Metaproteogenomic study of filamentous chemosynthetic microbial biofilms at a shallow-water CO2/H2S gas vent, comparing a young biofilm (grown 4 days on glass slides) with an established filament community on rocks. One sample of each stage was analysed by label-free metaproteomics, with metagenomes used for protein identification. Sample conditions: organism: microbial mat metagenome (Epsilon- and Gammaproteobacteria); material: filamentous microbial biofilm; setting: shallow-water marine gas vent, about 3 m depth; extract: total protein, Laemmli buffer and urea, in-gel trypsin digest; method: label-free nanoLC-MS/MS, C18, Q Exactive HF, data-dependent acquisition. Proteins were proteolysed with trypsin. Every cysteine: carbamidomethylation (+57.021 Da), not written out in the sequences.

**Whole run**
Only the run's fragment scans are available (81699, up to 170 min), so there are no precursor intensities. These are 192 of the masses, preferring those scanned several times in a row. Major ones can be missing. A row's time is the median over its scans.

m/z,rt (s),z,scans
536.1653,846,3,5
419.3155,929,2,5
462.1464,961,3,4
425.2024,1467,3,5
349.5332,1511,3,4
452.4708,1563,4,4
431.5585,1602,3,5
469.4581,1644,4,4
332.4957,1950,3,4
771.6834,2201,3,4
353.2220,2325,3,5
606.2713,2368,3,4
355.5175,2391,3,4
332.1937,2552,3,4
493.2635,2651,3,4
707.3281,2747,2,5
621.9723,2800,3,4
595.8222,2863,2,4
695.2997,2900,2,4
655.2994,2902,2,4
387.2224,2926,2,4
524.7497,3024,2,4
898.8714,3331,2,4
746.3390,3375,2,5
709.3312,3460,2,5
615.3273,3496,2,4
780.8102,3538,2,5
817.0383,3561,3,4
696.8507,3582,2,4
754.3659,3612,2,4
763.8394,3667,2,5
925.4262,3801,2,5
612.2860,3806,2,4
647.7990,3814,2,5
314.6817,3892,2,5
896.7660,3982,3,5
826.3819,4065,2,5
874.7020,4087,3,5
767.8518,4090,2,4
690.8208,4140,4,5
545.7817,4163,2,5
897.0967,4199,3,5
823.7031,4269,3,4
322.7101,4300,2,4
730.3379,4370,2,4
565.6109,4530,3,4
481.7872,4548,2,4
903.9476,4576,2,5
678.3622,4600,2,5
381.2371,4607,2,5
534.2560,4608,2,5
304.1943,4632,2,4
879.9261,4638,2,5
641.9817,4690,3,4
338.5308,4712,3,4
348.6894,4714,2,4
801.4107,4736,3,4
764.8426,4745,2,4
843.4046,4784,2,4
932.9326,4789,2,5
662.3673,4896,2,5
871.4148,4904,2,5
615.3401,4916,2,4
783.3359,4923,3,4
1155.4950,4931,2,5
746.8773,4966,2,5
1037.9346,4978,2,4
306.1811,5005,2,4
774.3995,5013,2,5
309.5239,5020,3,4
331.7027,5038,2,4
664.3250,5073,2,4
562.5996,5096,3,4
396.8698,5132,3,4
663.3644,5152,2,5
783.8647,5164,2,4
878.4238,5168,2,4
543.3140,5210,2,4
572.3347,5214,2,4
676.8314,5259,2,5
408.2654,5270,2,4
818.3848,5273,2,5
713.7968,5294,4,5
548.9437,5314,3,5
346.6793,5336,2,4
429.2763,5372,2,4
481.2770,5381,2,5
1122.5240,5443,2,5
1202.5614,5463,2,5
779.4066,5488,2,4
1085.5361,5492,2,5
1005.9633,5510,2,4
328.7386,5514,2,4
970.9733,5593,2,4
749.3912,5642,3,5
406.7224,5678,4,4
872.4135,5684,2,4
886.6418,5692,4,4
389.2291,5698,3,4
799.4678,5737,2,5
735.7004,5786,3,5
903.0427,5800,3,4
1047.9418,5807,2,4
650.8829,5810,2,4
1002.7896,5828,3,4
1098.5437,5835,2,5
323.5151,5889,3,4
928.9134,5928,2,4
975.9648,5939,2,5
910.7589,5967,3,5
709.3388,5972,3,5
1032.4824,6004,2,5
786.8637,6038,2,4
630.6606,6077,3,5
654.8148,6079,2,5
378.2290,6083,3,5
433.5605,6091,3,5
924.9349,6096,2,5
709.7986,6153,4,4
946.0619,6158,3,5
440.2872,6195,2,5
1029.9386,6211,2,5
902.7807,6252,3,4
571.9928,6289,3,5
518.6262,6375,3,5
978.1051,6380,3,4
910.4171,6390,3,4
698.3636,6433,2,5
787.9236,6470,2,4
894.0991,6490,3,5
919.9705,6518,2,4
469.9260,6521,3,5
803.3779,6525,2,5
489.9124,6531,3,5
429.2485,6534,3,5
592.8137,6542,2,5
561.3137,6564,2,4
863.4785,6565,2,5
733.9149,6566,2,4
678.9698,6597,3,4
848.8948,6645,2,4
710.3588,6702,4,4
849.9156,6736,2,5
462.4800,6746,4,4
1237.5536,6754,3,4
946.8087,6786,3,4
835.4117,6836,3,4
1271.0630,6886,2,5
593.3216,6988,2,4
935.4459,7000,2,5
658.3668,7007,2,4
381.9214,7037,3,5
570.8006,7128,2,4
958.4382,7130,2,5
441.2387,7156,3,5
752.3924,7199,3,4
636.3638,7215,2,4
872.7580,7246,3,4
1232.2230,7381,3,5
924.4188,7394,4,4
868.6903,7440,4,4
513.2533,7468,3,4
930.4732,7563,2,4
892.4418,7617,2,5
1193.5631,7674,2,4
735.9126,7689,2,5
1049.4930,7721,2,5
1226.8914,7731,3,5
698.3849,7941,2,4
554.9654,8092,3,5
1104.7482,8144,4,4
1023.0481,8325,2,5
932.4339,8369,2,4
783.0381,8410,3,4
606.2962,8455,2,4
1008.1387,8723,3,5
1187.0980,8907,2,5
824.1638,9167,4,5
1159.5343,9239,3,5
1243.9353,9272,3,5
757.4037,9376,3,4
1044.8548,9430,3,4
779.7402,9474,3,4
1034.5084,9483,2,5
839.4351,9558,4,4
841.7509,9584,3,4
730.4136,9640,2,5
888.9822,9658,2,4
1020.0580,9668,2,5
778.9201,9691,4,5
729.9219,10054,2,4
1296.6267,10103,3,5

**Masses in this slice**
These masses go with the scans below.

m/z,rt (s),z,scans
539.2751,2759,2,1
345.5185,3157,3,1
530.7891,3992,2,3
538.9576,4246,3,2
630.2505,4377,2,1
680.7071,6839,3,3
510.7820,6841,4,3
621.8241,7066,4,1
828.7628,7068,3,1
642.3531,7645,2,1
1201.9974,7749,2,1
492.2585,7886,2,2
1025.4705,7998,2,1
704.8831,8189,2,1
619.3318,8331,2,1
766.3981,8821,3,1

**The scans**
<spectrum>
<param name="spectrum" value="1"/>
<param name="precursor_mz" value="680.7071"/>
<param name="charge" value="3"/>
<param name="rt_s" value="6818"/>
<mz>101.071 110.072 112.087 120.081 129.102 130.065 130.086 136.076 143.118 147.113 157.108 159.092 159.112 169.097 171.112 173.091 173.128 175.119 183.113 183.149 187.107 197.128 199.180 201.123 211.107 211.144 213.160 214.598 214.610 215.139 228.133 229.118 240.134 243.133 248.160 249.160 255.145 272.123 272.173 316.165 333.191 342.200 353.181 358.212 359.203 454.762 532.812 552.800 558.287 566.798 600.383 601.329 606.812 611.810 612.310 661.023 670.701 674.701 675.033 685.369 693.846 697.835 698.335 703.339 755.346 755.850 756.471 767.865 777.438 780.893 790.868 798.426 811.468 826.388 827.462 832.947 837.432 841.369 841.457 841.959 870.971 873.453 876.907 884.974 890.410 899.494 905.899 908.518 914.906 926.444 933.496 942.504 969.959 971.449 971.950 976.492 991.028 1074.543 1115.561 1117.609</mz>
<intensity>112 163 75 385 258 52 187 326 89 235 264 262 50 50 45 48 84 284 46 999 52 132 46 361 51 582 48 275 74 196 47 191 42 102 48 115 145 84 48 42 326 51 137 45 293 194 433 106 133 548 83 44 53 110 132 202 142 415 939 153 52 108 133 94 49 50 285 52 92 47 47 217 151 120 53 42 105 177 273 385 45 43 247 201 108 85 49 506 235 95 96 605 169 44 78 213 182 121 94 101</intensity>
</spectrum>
Top hit: RPLIMYSDRPPLLESPR - firm
Assigned peaks: immonium R-NH3 at 112.09, immonium Y at 136.08, y1-H2O at 157.11, y1 at 175.12, y2-NH3 at 255.15, y2 at 272.17, y3 at 359.20, y8²⁺ at 454.76, y9²⁺ at 532.81, b9-NH3²⁺ at 558.29, b9²⁺ at 566.80, y5 at 601.33, b10-NH3²⁺ at 606.81, precursor-H2O³⁺ at 674.70, precursor-NH3³⁺ at 675.03, y13²⁺ at 780.89, y7 at 811.47, b14-NH3²⁺ at 832.95, y14²⁺ at 837.43, b14²⁺ at 841.46, b14²⁺ 13C at 841.96, b15²⁺ at 884.97, y8 at 908.52, b16²⁺ at 933.50, y16²⁺ at 942.50, b8 at 976.49, b9-NH3 at 1115.56

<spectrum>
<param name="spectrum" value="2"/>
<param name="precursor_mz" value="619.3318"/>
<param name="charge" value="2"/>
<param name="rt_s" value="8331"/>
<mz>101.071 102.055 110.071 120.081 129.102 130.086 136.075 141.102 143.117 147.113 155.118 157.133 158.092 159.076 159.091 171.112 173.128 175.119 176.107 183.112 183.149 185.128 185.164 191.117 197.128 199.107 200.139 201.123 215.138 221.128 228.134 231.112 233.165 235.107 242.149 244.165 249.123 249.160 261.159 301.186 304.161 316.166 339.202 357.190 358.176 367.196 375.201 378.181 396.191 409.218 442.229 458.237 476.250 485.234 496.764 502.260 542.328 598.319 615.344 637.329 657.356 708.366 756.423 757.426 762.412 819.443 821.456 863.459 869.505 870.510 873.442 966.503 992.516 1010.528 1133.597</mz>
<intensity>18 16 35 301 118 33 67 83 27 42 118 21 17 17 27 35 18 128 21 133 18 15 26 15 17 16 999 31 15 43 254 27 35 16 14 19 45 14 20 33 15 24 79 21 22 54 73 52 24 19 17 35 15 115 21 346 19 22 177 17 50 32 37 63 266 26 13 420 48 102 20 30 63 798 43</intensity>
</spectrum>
Top hit: NIFTFLPTER - firm
Assigned peaks: immonium E at 102.06, immonium F at 120.08, y1-NH3 at 158.09, internal-PT-CO at 171.11, y1 at 175.12, internal-PT at 199.11, a2 at 200.14, internal-FT-CO at 221.13, b2 at 228.13, internal-FT-H2O at 231.11, internal-IF-CO at 233.17, internal-FT at 249.12, internal-IF at 261.16, y2 at 304.16, b3-H2O at 357.19, b3-NH3 at 358.18, b3 at 375.20, internal-FTF-H2O at 378.18, internal-FTF at 396.19, b4-H2O at 458.24, b4 at 476.25, y4-NH3 at 485.23, y8-H2O²⁺ at 496.76, y4 at 502.26, y5-NH3 at 598.32, y5 at 615.34, y6 at 762.41, y7 at 863.46, y8-H2O at 992.52, y8 at 1010.53

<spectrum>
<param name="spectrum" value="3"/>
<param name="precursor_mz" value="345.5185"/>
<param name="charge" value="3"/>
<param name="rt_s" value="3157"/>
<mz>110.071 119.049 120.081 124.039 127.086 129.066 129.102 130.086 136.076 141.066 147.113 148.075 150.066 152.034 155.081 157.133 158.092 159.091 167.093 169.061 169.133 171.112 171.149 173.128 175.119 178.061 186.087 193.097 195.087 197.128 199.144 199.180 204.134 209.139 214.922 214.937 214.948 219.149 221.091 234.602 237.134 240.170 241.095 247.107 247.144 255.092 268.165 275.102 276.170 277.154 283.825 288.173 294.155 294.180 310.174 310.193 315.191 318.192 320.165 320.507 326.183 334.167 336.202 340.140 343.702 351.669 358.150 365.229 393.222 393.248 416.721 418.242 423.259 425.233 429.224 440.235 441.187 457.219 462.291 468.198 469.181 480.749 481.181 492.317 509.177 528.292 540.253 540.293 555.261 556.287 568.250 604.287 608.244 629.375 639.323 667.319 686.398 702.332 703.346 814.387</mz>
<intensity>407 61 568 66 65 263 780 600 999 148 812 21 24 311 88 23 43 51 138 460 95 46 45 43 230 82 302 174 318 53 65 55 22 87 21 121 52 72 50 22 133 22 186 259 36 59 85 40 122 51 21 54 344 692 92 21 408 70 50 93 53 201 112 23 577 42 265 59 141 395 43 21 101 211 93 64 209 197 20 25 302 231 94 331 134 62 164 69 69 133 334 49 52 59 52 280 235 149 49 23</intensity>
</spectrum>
Top hit: GQYGHVVFK - firm
Assigned peaks: immonium H at 110.07, immonium F at 120.08, y1-H2O at 129.10, y1-NH3 at 130.09, immonium Y at 136.08, y1 at 147.11, a2 at 158.09, internal-GH-CO at 167.09, b2-NH3 at 169.06, internal-VV-CO at 171.15, b2 at 186.09, internal-YG-CO at 193.10, internal-GH at 195.09, y3²⁺ at 197.13, internal-VV at 199.14, internal-HV-CO at 209.14, internal-VF-CO at 219.15, internal-YG at 221.09, internal-HV at 237.13, internal-VF at 247.14, y2-H2O at 276.17, y2-NH3 at 277.15, y7³⁺ at 283.83, internal-GHV at 294.16, y2 at 294.18, y5²⁺ at 315.19, internal-HVV at 336.20, y6²⁺ at 343.70, internal-YGH at 358.15, internal-GHVV at 393.22, y3 at 393.25, y7-NH3²⁺ at 416.72, y7²⁺ at 425.23, internal-YGHV at 457.22, y8-NH3²⁺ at 480.75, y4 at 492.32, y5 at 629.38, y6 at 686.40

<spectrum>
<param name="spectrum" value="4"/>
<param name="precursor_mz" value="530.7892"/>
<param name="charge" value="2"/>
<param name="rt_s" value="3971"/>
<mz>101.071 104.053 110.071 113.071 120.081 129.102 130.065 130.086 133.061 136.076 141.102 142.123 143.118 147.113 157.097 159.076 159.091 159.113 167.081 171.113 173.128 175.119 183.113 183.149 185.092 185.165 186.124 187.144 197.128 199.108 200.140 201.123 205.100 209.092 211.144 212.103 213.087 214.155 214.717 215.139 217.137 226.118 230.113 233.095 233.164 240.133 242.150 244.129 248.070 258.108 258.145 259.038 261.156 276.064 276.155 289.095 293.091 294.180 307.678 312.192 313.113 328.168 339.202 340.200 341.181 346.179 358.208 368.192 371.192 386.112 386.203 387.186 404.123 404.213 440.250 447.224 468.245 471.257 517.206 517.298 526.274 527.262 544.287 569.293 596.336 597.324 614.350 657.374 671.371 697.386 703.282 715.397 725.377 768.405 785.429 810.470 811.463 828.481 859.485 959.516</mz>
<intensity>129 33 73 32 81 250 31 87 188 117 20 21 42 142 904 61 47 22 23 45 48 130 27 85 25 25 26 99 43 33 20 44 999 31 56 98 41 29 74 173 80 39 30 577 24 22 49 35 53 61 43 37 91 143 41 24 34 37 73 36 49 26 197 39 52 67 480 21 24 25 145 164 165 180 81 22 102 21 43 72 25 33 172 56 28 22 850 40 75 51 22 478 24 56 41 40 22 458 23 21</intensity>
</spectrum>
Top hit: TMITPIQEK - firm
Assigned peaks: immonium Q at 101.07, immonium M at 104.05, y1-H2O at 129.10, y1-NH3 at 130.09, y1 at 147.11, internal-TP-CO at 171.11, internal-PI-CO at 183.15, internal-IT-CO at 187.14, internal-IT-H2O at 197.13, internal-TP at 199.11, a2 at 205.10, internal-PI at 211.14, internal-IQ-CO at 214.16, internal-IT at 215.14, internal-QE-CO at 230.11, b2 at 233.10, internal-IQ at 242.15, internal-QE at 258.11, y2-H2O at 258.15, y2 at 276.16, internal-ITP-H2O at 294.18, y5²⁺ at 307.68, internal-ITP at 312.19, b3-H2O at 328.17, internal-PIQ at 339.20, b3 at 346.18, internal-IQE at 371.19, y3-H2O at 386.20, y3-NH3 at 387.19, y3 at 404.21, internal-TPIQ at 440.25, b4 at 447.22, internal-PIQE at 468.25, y8-H2O²⁺ at 471.26, y4 at 517.30, y5-H2O at 596.34, y5-NH3 at 597.32, y5 at 614.35, y6-H2O at 697.39, y6 at 715.40, y7-H2O at 810.47, y7 at 828.48, y8 at 959.52

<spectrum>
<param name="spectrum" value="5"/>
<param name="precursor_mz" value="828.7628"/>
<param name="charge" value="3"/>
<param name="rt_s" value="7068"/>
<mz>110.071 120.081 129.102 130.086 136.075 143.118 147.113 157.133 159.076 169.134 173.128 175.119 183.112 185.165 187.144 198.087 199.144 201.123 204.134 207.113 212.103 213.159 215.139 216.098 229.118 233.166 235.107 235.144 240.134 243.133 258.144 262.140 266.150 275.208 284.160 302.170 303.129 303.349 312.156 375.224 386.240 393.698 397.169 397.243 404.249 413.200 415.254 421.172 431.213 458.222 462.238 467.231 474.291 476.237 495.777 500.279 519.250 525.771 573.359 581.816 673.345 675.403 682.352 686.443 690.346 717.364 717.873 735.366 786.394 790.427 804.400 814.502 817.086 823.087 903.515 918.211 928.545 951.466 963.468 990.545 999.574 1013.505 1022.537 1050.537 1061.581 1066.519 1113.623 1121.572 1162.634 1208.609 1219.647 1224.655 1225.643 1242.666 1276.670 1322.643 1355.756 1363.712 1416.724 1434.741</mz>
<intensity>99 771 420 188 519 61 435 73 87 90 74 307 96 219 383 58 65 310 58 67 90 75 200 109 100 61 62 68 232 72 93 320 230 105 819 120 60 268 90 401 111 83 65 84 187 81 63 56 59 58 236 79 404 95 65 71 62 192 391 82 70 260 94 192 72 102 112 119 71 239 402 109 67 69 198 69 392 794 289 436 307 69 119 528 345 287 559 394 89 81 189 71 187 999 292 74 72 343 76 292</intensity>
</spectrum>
Top hit: ERFLGNSFVASGGTASLDSAIEKK - firm
Assigned peaks: immonium F at 120.08, y1-H2O at 129.10, y1-NH3 at 130.09, y1 at 147.11, internal-AS at 159.08, internal-SL-CO at 173.13, internal-SL-H2O at 183.11, internal-ASG-H2O at 198.09, internal-SL at 201.12, internal-SF-CO at 207.11, internal-IE-CO at 215.14, internal-ASG at 216.10, internal-LD at 229.12, internal-SF at 235.11, internal-EK-H2O at 240.13, internal-IE at 243.13, internal-EK at 258.14, y2 at 275.21, b5²⁺ at 302.17, internal-SGGT at 303.13, y3-H2O at 386.24, b7-H2O²⁺ at 393.70, y3 at 404.25, b8-H2O²⁺ at 467.23, b8²⁺ at 476.24, y9²⁺ at 495.78, b9²⁺ at 525.77, y11²⁺ at 581.82, y14-H2O²⁺ at 673.35, y6 at 675.40, y14²⁺ at 682.35, b6 at 717.36, y15²⁺ at 717.87, b7-H2O at 786.39, y7 at 790.43, b7 at 804.40, precursor-NH3³⁺ at 823.09, y8 at 903.52, b8 at 951.47, y9 at 990.55, a9 at 1022.54, b9 at 1050.54, y10 at 1061.58, b10 at 1121.57, y11 at 1162.63, b11 at 1208.61, y12 at 1219.65, y13 at 1276.67, b13 at 1322.64, y14 at 1363.71, y15-H2O at 1416.72, y15 at 1434.74

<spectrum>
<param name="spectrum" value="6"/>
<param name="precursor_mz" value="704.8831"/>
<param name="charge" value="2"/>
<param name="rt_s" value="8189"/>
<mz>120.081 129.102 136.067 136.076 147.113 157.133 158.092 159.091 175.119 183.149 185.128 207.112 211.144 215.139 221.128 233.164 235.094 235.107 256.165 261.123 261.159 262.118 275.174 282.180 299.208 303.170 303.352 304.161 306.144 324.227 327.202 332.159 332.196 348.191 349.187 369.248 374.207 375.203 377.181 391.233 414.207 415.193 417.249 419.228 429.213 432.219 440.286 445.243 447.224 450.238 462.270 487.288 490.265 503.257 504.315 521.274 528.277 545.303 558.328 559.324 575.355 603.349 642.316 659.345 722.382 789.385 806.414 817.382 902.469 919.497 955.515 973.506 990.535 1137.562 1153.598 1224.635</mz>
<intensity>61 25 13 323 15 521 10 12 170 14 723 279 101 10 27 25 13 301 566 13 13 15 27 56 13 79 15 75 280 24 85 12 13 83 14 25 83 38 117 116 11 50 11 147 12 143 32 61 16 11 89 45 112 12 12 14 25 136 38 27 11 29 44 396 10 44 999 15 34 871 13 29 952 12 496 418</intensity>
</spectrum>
Top hit: ALAFSLFNLQER - firm
Assigned peaks: immonium F at 120.08, a2 at 157.13, y1-NH3 at 158.09, y1 at 175.12, b2 at 185.13, internal-FS-CO at 207.11, internal-LF-CO at 233.16, internal-FS at 235.11, b3 at 256.17, internal-LF at 261.16, internal-FN at 262.12, y2 at 304.16, internal-AFS at 306.14, internal-LAF at 332.20, internal-FSL at 348.19, internal-LFN at 375.20, y3-H2O at 414.21, y3-NH3 at 415.19, internal-LAFS at 419.23, y3 at 432.22, a5 at 462.27, b5 at 490.27, internal-FNLQ at 503.26, y4-NH3 at 528.28, y4 at 545.30, a6 at 575.36, b6 at 603.35, y5-NH3 at 642.32, y5 at 659.35, y6-NH3 at 789.39, y6 at 806.41, y7-NH3 at 902.47, y7 at 919.50, y9 at 1153.60, y10 at 1224.64

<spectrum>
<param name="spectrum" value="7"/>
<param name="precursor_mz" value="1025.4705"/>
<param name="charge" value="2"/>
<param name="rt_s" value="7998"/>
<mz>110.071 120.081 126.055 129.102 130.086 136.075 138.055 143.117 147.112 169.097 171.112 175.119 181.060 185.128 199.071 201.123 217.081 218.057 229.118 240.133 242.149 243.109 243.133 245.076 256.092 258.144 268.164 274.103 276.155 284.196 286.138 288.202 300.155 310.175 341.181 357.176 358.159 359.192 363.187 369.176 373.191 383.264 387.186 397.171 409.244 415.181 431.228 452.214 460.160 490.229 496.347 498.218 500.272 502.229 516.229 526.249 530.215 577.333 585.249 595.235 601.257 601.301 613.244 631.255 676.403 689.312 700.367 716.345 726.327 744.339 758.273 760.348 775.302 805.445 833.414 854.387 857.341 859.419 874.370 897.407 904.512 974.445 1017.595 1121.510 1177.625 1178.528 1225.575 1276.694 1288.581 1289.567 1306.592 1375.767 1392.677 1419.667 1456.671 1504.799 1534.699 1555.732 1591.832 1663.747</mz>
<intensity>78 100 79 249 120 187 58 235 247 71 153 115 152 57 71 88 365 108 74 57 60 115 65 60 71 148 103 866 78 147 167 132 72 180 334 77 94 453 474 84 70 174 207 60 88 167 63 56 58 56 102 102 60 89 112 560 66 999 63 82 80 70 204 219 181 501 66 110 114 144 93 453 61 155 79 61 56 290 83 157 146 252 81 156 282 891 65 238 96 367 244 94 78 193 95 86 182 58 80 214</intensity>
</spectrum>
Top hit: TDGIEDLQGFDVAYYSEK - firm
Assigned peaks: immonium F at 120.08, y1-H2O at 129.10, y1-NH3 at 130.09, immonium Y at 136.08, internal-GI-CO at 143.12, y1 at 147.11, internal-GI at 171.11, b2-H2O at 199.07, internal-DL-CO at 201.12, b2 at 217.08, internal-DL at 229.12, internal-LQ at 242.15, internal-IE at 243.13, internal-ED at 245.08, b3-H2O at 256.09, y2-H2O at 258.14, b3 at 274.10, y2 at 276.16, internal-DGI at 286.14, internal-GIE at 300.16, internal-DLQ at 357.18, internal-IED at 358.16, a4 at 359.19, y3 at 363.19, b4-H2O at 369.18, b4 at 387.19, internal-DGIE at 415.18, b5-H2O at 498.22, b5 at 516.23, y4 at 526.25, b6-H2O at 613.24, b6 at 631.26, y5 at 689.31, a7 at 716.35, b7-H2O at 726.33, b7 at 744.34, y6 at 760.35, b8-H2O at 854.39, y7 at 859.42, y8 at 974.45, y9 at 1121.51, y10 at 1178.53, y11-H2O at 1288.58, y11-NH3 at 1289.57, y11 at 1306.59, y12 at 1419.67, y13 at 1534.70, y14 at 1663.75
Another precursor seems to contribute: GCNQSEVVCLVEVPAVYK (2+), giving b2 at 218.06, y2 at 310.18, y3 at 409.24, b4 at 460.16, y5 at 577.33, y6 at 676.40, b7 at 775.30, y7 at 805.45, b8 at 874.37, y8 at 904.51, y9 at 1017.60, y10 at 1177.63, y11 at 1276.69, y12 at 1375.77, y13 at 1504.80, y14 at 1591.83

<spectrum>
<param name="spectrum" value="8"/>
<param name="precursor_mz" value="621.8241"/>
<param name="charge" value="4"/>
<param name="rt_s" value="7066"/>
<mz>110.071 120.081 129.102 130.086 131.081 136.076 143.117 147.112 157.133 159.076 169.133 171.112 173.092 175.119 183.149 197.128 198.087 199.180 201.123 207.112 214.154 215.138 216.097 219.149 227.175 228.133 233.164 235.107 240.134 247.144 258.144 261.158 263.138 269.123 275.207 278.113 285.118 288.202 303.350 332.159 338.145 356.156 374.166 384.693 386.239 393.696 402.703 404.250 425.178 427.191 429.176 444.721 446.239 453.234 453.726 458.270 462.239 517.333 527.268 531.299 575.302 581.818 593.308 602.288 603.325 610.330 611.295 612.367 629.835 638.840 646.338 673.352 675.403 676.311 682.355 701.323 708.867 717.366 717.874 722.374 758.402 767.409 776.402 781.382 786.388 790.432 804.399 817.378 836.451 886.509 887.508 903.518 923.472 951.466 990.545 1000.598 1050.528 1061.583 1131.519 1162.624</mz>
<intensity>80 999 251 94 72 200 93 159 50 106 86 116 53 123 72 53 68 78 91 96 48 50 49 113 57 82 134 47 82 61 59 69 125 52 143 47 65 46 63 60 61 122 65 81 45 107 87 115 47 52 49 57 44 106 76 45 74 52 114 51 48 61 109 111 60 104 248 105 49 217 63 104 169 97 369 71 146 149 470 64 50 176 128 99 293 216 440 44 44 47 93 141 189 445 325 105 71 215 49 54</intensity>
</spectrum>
The same neutral mass as scan 5, in a different charge state and at about the same time. The peaks in common include scan 5's y7, y8, y9, y10, y11, y11²⁺, y14²⁺ and y15²⁺.
Top hit: ERFLGNSFVASGGTASLDSAIEKK - firm
Assigned peaks: immonium F at 120.08, y1-H2O at 129.10, y1-NH3 at 130.09, internal-AS-CO at 131.08, internal-LG-CO at 143.12, y1 at 147.11, internal-AS at 159.08, internal-LG at 171.11, internal-TA at 173.09, internal-ASG-H2O at 198.09, internal-SL at 201.12, internal-SF-CO at 207.11, internal-ASG at 216.10, internal-FV-CO at 219.15, internal-FL-CO at 233.16, internal-SF at 235.11, internal-EK-H2O at 240.13, internal-FV at 247.14, internal-EK at 258.14, internal-FL at 261.16, b2-NH3 at 269.12, y2 at 275.21, y3-H2O at 386.24, b7-H2O²⁺ at 393.70, b7²⁺ at 402.70, y3 at 404.25, y4 at 517.33, y10²⁺ at 531.30, y11²⁺ at 581.82, b5 at 603.33, y12²⁺ at 610.33, y13-H2O²⁺ at 629.84, y13²⁺ at 638.84, y14-H2O²⁺ at 673.35, y6 at 675.40, y14²⁺ at 682.36, y15-H2O²⁺ at 708.87, b6 at 717.37, y15²⁺ at 717.87, y16-H2O²⁺ at 758.40, y16²⁺ at 767.41, a7 at 776.40, b7-H2O at 786.39, y7 at 790.43, b7 at 804.40, y8 at 903.52, a8 at 923.47, b8 at 951.47, y9 at 990.55, b9 at 1050.53, y10 at 1061.58, y11 at 1162.62

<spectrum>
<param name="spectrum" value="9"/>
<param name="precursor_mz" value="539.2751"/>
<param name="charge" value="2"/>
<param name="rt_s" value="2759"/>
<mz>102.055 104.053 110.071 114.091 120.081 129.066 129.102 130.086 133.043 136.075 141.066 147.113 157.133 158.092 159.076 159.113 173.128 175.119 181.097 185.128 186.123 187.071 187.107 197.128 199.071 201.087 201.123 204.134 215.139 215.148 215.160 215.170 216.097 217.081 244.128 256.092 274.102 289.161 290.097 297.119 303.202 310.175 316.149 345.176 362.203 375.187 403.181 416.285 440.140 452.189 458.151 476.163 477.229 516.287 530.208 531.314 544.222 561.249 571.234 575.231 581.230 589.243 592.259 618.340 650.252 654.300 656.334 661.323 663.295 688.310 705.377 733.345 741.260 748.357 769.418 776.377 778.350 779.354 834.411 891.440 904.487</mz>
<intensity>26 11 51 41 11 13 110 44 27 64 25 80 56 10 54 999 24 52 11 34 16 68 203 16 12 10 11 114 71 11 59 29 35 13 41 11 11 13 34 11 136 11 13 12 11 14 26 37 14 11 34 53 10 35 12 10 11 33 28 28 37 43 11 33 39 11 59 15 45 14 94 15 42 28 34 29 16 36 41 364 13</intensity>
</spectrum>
Top hit: SVGESSDIVGK - firm
Assigned peaks: immonium E at 102.06, y1-H2O at 129.10, y1-NH3 at 130.09, y1 at 147.11, internal-GE-CO at 159.08, a2 at 159.11, y2-H2O at 186.12, internal-GE at 187.07, b2 at 187.11, internal-ES-H2O at 199.07, y2 at 204.13, internal-ES at 217.08, b3 at 244.13, internal-GES-H2O at 256.09, internal-GES at 274.10, internal-SSD at 290.10, y3 at 303.20, internal-SDI at 316.15, internal-SSDI at 403.18, y4 at 416.29, y5 at 531.31, y6 at 618.34, y7 at 705.38, y8 at 834.41, y9 at 891.44

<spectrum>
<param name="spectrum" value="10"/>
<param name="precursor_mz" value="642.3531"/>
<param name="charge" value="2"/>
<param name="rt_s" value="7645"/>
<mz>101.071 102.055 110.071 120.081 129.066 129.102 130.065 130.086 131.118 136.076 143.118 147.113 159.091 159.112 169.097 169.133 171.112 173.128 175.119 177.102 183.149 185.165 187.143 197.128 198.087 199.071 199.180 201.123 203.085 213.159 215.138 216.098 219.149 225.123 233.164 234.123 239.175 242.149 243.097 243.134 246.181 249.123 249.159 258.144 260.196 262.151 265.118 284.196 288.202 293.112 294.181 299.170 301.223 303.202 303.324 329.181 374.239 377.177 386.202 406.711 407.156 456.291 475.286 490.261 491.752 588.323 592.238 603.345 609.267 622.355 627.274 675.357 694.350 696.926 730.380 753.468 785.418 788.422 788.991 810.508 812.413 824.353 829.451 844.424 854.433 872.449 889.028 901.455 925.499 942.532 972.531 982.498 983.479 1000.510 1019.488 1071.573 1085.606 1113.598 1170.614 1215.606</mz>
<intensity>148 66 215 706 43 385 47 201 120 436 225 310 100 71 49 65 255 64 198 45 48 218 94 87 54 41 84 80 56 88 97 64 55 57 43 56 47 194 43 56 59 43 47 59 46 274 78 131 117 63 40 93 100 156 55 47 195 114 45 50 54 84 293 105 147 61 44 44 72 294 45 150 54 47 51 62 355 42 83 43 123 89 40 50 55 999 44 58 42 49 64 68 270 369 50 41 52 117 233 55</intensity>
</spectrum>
Top hit: LGLQSYFTAGVK - firm
Assigned peaks: immonium Q at 101.07, immonium F at 120.08, internal-AG at 129.07, y1-H2O at 129.10, y1-NH3 at 130.09, immonium Y at 136.08, a2 at 143.12, y1 at 147.11, b2 at 171.11, internal-QS-H2O at 198.09, internal-QS at 216.10, internal-LQ at 242.15, y2 at 246.18, internal-FT at 249.12, b3 at 284.20, internal-GLQ at 299.17, y3 at 303.20, internal-LQS at 329.18, y4 at 374.24, internal-GLQS at 386.20, y5 at 475.29, y9-H2O²⁺ at 491.75, y6 at 622.36, y7 at 785.42, y8-H2O at 854.43, y8 at 872.45, y9-H2O at 982.50, y9-NH3 at 983.48, y9 at 1000.51, y10 at 1113.60, y11 at 1170.61
Another precursor seems to contribute: GFTLRPGDGVIHSWLNR (3+), giving y1 at 175.12, y4 at 588.32, y5 at 675.36, y6 at 812.41, b8 at 844.42, b9 at 901.46, y7 at 925.50

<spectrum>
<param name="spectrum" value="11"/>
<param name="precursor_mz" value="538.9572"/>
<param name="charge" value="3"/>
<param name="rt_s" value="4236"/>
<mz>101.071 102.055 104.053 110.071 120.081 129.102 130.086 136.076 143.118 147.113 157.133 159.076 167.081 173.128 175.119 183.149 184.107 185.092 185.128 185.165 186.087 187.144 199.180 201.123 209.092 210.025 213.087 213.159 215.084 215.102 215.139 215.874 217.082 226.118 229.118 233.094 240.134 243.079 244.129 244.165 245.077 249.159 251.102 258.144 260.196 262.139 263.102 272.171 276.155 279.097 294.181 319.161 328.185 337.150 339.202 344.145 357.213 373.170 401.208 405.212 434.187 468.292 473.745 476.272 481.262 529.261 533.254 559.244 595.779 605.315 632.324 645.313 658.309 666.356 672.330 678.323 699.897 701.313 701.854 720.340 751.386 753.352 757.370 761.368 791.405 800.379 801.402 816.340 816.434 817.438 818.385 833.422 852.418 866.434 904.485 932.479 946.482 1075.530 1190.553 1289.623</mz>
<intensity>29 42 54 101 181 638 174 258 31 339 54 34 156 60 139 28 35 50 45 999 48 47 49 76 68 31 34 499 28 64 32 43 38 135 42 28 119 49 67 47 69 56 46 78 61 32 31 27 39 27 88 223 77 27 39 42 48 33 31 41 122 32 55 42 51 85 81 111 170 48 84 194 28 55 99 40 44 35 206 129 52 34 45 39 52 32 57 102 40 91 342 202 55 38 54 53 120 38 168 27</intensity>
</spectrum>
Top hit: IVIVDEKGEVVDGDK - firm
Assigned peaks: immonium E at 102.06, y1-H2O at 129.10, y1-NH3 at 130.09, y1 at 147.11, a2 at 185.17, internal-EV-CO at 201.12, b2 at 213.16, internal-VD at 215.10, internal-DE-CO at 217.08, internal-EV at 229.12, internal-EK-H2O at 240.13, y2-H2O at 244.13, internal-DE at 245.08, internal-EK at 258.14, y2 at 262.14, y3 at 319.16, internal-IVD at 328.19, internal-VDE at 344.15, internal-DEK at 373.17, y4 at 434.19, y9²⁺ at 473.75, y10-H2O²⁺ at 529.26, y5 at 533.25, y11²⁺ at 595.78, y6 at 632.32, y12²⁺ at 645.31, y13²⁺ at 701.85, y14²⁺ at 751.39, y7 at 761.37, y8-H2O at 800.38, y8 at 818.39, y9 at 946.48, y10 at 1075.53, y11 at 1190.55, y12 at 1289.62

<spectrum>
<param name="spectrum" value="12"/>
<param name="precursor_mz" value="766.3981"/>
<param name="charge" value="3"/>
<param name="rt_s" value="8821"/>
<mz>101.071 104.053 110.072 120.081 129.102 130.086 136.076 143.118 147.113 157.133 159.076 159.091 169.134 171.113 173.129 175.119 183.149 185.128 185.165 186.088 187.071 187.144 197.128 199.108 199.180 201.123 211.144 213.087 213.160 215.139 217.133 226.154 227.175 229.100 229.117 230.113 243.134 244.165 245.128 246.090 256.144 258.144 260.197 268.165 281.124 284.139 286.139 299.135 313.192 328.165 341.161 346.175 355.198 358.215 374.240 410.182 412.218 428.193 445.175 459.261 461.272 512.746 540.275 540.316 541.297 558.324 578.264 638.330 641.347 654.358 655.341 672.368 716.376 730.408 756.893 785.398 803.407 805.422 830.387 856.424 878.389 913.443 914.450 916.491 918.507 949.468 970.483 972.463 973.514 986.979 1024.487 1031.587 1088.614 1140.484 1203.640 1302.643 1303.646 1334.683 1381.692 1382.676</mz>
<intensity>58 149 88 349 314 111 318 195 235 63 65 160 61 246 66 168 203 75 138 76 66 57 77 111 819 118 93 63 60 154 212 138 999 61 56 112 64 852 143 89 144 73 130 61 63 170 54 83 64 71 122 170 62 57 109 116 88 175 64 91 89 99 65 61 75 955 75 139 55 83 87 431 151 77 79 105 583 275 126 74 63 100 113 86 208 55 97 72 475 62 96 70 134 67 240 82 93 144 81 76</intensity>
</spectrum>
Top hit: ILMPWGSPIGSGQGLMNPSNLK - firm
Assigned peaks: immonium Q at 101.07, immonium M at 104.05, y1-H2O at 129.10, y1-NH3 at 130.09, internal-IG-CO at 143.12, y1 at 147.11, immonium W at 159.09, internal-IG at 171.11, internal-PI-CO at 183.15, internal-GQ at 186.09, a2 at 199.18, internal-PI at 211.14, b2 at 227.18, internal-MP at 229.10, internal-MN at 246.09, internal-PW-CO at 256.14, internal-IGS at 258.14, y2 at 260.20, internal-PIG at 268.17, internal-NPS-H2O at 281.12, internal-PW at 284.14, internal-NPS at 299.14, internal-PWG at 341.16, internal-GSPI at 355.20, b3 at 358.22, y3 at 374.24, internal-PSNL at 412.22, internal-PWGS at 428.19, y4 at 461.27, internal-PIGSGQ at 540.28, y5-H2O at 540.32, y5-NH3 at 541.30, y5 at 558.32, internal-PWGSPI at 638.33, b5 at 641.35, y6-H2O at 654.36, y6-NH3 at 655.34, y6 at 672.37, y15²⁺ at 756.89, b7 at 785.40, y7 at 803.41, y18-NH3²⁺ at 913.44, y8 at 916.49, y19²⁺ at 970.48, y9 at 973.51, y13 at 1302.64, y13 13C at 1303.65, b14 at 1381.69

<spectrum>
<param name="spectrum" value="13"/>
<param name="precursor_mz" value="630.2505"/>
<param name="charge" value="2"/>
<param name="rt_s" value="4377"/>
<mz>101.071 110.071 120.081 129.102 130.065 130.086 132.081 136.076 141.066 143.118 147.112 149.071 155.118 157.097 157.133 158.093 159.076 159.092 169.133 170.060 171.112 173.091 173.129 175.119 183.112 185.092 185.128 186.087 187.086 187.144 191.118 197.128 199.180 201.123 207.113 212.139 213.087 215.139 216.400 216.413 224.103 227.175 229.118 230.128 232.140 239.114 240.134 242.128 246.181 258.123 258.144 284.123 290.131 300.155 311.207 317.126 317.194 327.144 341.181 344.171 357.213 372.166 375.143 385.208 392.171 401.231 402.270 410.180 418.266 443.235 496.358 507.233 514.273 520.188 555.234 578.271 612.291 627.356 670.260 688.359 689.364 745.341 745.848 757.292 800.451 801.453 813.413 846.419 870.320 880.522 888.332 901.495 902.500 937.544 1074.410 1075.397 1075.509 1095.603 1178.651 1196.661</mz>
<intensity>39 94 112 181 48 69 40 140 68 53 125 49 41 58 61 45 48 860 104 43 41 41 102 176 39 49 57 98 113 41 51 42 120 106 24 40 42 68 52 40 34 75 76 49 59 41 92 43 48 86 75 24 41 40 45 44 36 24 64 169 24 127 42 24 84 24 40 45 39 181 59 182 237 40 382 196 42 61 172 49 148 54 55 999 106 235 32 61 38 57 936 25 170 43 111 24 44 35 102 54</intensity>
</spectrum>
Top hit: GGAWMDSYCGR - good; alternatively GGAWMSDYCGR - speculative
The peaks leave doubt about the order of one residue pair.
Assigned peaks, taking the likeliest candidate: immonium Y at 136.08, a3 at 158.09, immonium W at 159.09, y1 at 175.12, b3 at 186.09, internal-AW-CO at 230.13, y2 at 232.14, internal-AW at 258.12, a4 at 344.17, b4 at 372.17, y3-NH3 at 375.14, y3 at 392.17, internal-WMDS at 520.19, y4 at 555.23, y6 at 757.29, y7-H2O at 870.32, y7 at 888.33, y8 at 1074.41

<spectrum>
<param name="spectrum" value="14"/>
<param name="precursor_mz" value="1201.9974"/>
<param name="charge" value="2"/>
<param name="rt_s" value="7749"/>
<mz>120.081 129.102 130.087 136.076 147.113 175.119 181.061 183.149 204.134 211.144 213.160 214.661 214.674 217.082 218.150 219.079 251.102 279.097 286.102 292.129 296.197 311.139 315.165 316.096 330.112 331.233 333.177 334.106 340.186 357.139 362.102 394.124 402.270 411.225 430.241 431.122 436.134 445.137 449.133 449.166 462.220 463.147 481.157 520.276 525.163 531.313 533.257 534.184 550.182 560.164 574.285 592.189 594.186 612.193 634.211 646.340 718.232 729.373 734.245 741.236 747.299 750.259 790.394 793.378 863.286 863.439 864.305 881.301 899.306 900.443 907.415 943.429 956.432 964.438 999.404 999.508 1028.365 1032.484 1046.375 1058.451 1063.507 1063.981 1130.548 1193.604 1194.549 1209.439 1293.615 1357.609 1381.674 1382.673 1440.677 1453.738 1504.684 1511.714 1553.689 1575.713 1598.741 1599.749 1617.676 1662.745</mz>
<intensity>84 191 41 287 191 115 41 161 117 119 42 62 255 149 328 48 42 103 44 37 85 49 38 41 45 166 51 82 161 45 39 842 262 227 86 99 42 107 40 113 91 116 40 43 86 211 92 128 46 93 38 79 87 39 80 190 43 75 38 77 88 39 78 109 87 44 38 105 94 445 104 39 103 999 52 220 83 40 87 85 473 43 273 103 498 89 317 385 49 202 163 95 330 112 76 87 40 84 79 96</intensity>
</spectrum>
Top hit: YDDM[+15.9949]SEAAFYMVGNM[+15.9949]DEAIAK - firm
Assigned peaks: immonium F at 120.08, y1-H2O at 129.10, y1-NH3 at 130.09, immonium Y at 136.08, y1 at 147.11, internal-SE at 217.08, y2 at 218.15, a2 at 251.10, b2 at 279.10, internal-FY at 311.14, y3 at 331.23, b3 at 394.12, y4 at 402.27, internal-M[+15.9949]DEA at 463.15, y5 at 531.31, y6 at 646.34, y7-CH4SO at 729.37, y7 at 793.38, b8-H2O at 881.30, b8 at 899.31, y9-CH4SO at 900.44, y8 at 907.42, y9 at 964.44, y10-CH4SO at 999.51, b9-H2O at 1028.37, b9 at 1046.38, y10 at 1063.51, y11-CH4SO at 1130.55, y11 at 1194.55, b10 at 1209.44, y12-CH4SO at 1293.62, y12 at 1357.61, y13-CH4SO at 1440.68, y13 at 1504.68, y14-CH4SO at 1511.71, y14 at 1575.71

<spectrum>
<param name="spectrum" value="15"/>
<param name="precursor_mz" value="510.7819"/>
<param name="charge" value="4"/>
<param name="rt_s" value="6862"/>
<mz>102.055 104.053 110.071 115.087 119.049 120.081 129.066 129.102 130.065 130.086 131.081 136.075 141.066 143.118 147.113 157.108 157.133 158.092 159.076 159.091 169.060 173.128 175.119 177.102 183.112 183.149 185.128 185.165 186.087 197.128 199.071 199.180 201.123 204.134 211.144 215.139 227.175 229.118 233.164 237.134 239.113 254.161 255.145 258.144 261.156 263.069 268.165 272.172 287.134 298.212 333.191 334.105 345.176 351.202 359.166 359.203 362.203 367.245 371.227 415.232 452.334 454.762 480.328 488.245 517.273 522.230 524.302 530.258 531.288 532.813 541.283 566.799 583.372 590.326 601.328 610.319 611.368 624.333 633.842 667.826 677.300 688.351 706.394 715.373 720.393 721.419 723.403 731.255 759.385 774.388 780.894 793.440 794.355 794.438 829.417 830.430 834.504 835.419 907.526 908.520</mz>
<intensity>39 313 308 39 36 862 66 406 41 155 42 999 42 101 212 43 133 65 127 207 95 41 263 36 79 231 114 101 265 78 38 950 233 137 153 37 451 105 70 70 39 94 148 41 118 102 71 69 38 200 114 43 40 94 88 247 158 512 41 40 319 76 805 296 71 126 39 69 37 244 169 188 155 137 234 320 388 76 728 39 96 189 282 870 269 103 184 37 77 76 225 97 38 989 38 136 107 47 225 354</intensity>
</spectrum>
Same neutral mass as scan 1, in a different charge state. Shared peaks include scan 1's y1, y2, y3, y5, y8, y8²⁺, y9²⁺ and y13²⁺.
Top hit: RPLIMYSDRPPLLESPR - firm
Assigned peaks: immonium E at 102.06, immonium M at 104.05, immonium Y at 136.08, y1-H2O at 157.11, y1-NH3 at 158.09, y1 at 175.12, internal-PL-CO at 183.15, internal-LI-CO at 199.18, internal-PL at 211.14, internal-LI at 227.18, b2-NH3 at 237.13, b2 at 254.16, y2-NH3 at 255.15, y2 at 272.17, internal-SDR at 359.17, y3 at 359.20, b3 at 367.25, a4 at 452.33, y8²⁺ at 454.76, b4 at 480.33, y4 at 488.25, internal-YSDR at 522.23, y9-NH3²⁺ at 524.30, y9²⁺ at 532.81, b9²⁺ at 566.80, a5 at 583.37, y10²⁺ at 590.33, y5 at 601.33, b5 at 611.37, y11²⁺ at 633.84, y12²⁺ at 715.37, b12²⁺ at 720.39, y13²⁺ at 780.89, y7-NH3 at 794.44, y8 at 908.52

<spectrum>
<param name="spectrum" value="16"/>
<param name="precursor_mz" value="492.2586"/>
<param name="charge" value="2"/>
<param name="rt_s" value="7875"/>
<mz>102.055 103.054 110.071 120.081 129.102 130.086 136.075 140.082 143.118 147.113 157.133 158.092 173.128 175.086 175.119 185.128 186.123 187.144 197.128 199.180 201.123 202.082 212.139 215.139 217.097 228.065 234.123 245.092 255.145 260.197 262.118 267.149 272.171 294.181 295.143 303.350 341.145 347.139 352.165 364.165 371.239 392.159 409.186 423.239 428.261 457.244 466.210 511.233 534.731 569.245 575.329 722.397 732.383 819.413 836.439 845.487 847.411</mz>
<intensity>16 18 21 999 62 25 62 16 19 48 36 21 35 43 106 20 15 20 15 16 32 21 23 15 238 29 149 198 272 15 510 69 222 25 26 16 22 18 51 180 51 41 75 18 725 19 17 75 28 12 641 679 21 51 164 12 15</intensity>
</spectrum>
Top hit: FNFFGVPR - firm
Assigned peaks: immonium F at 120.08, y1-NH3 at 158.09, y1 at 175.12, internal-VP at 197.13, a2 at 234.12, b2-NH3 at 245.09, y2-NH3 at 255.15, b2 at 262.12, internal-FF-CO at 267.15, y2 at 272.17, internal-FF at 295.14, internal-FFG at 352.17, y3 at 371.24, b3-NH3 at 392.16, b3 at 409.19, y4 at 428.26, internal-NFFG at 466.21, y5 at 575.33, y6 at 722.40, y7-NH3 at 819.41, y7 at 836.44

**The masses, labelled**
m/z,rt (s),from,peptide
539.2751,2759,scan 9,SVGESSDIVGK
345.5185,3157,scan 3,GQYGHVVFK
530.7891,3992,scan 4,TMITPIQEK
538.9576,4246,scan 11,IVIVDEKGEVVDGDK
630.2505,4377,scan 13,GGAWMDSYCGR
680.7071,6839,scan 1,RPLIMYSDRPPLLESPR
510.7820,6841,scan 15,RPLIMYSDRPPLLESPR
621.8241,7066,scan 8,ERFLGNSFVASGGTASLDSAIEKK
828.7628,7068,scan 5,ERFLGNSFVASGGTASLDSAIEKK
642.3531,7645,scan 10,LGLQSYFTAGVK
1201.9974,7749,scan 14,YDDM[+15.9949]SEAAFYMVGNM[+15.9949]DEAIAK
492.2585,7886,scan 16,FNFFGVPR
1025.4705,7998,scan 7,TDGIEDLQGFDVAYYSEK
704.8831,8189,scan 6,ALAFSLFNLQER
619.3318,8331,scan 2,NIFTFLPTER
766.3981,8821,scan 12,ILMPWGSPIGSGQGLMNPSNLK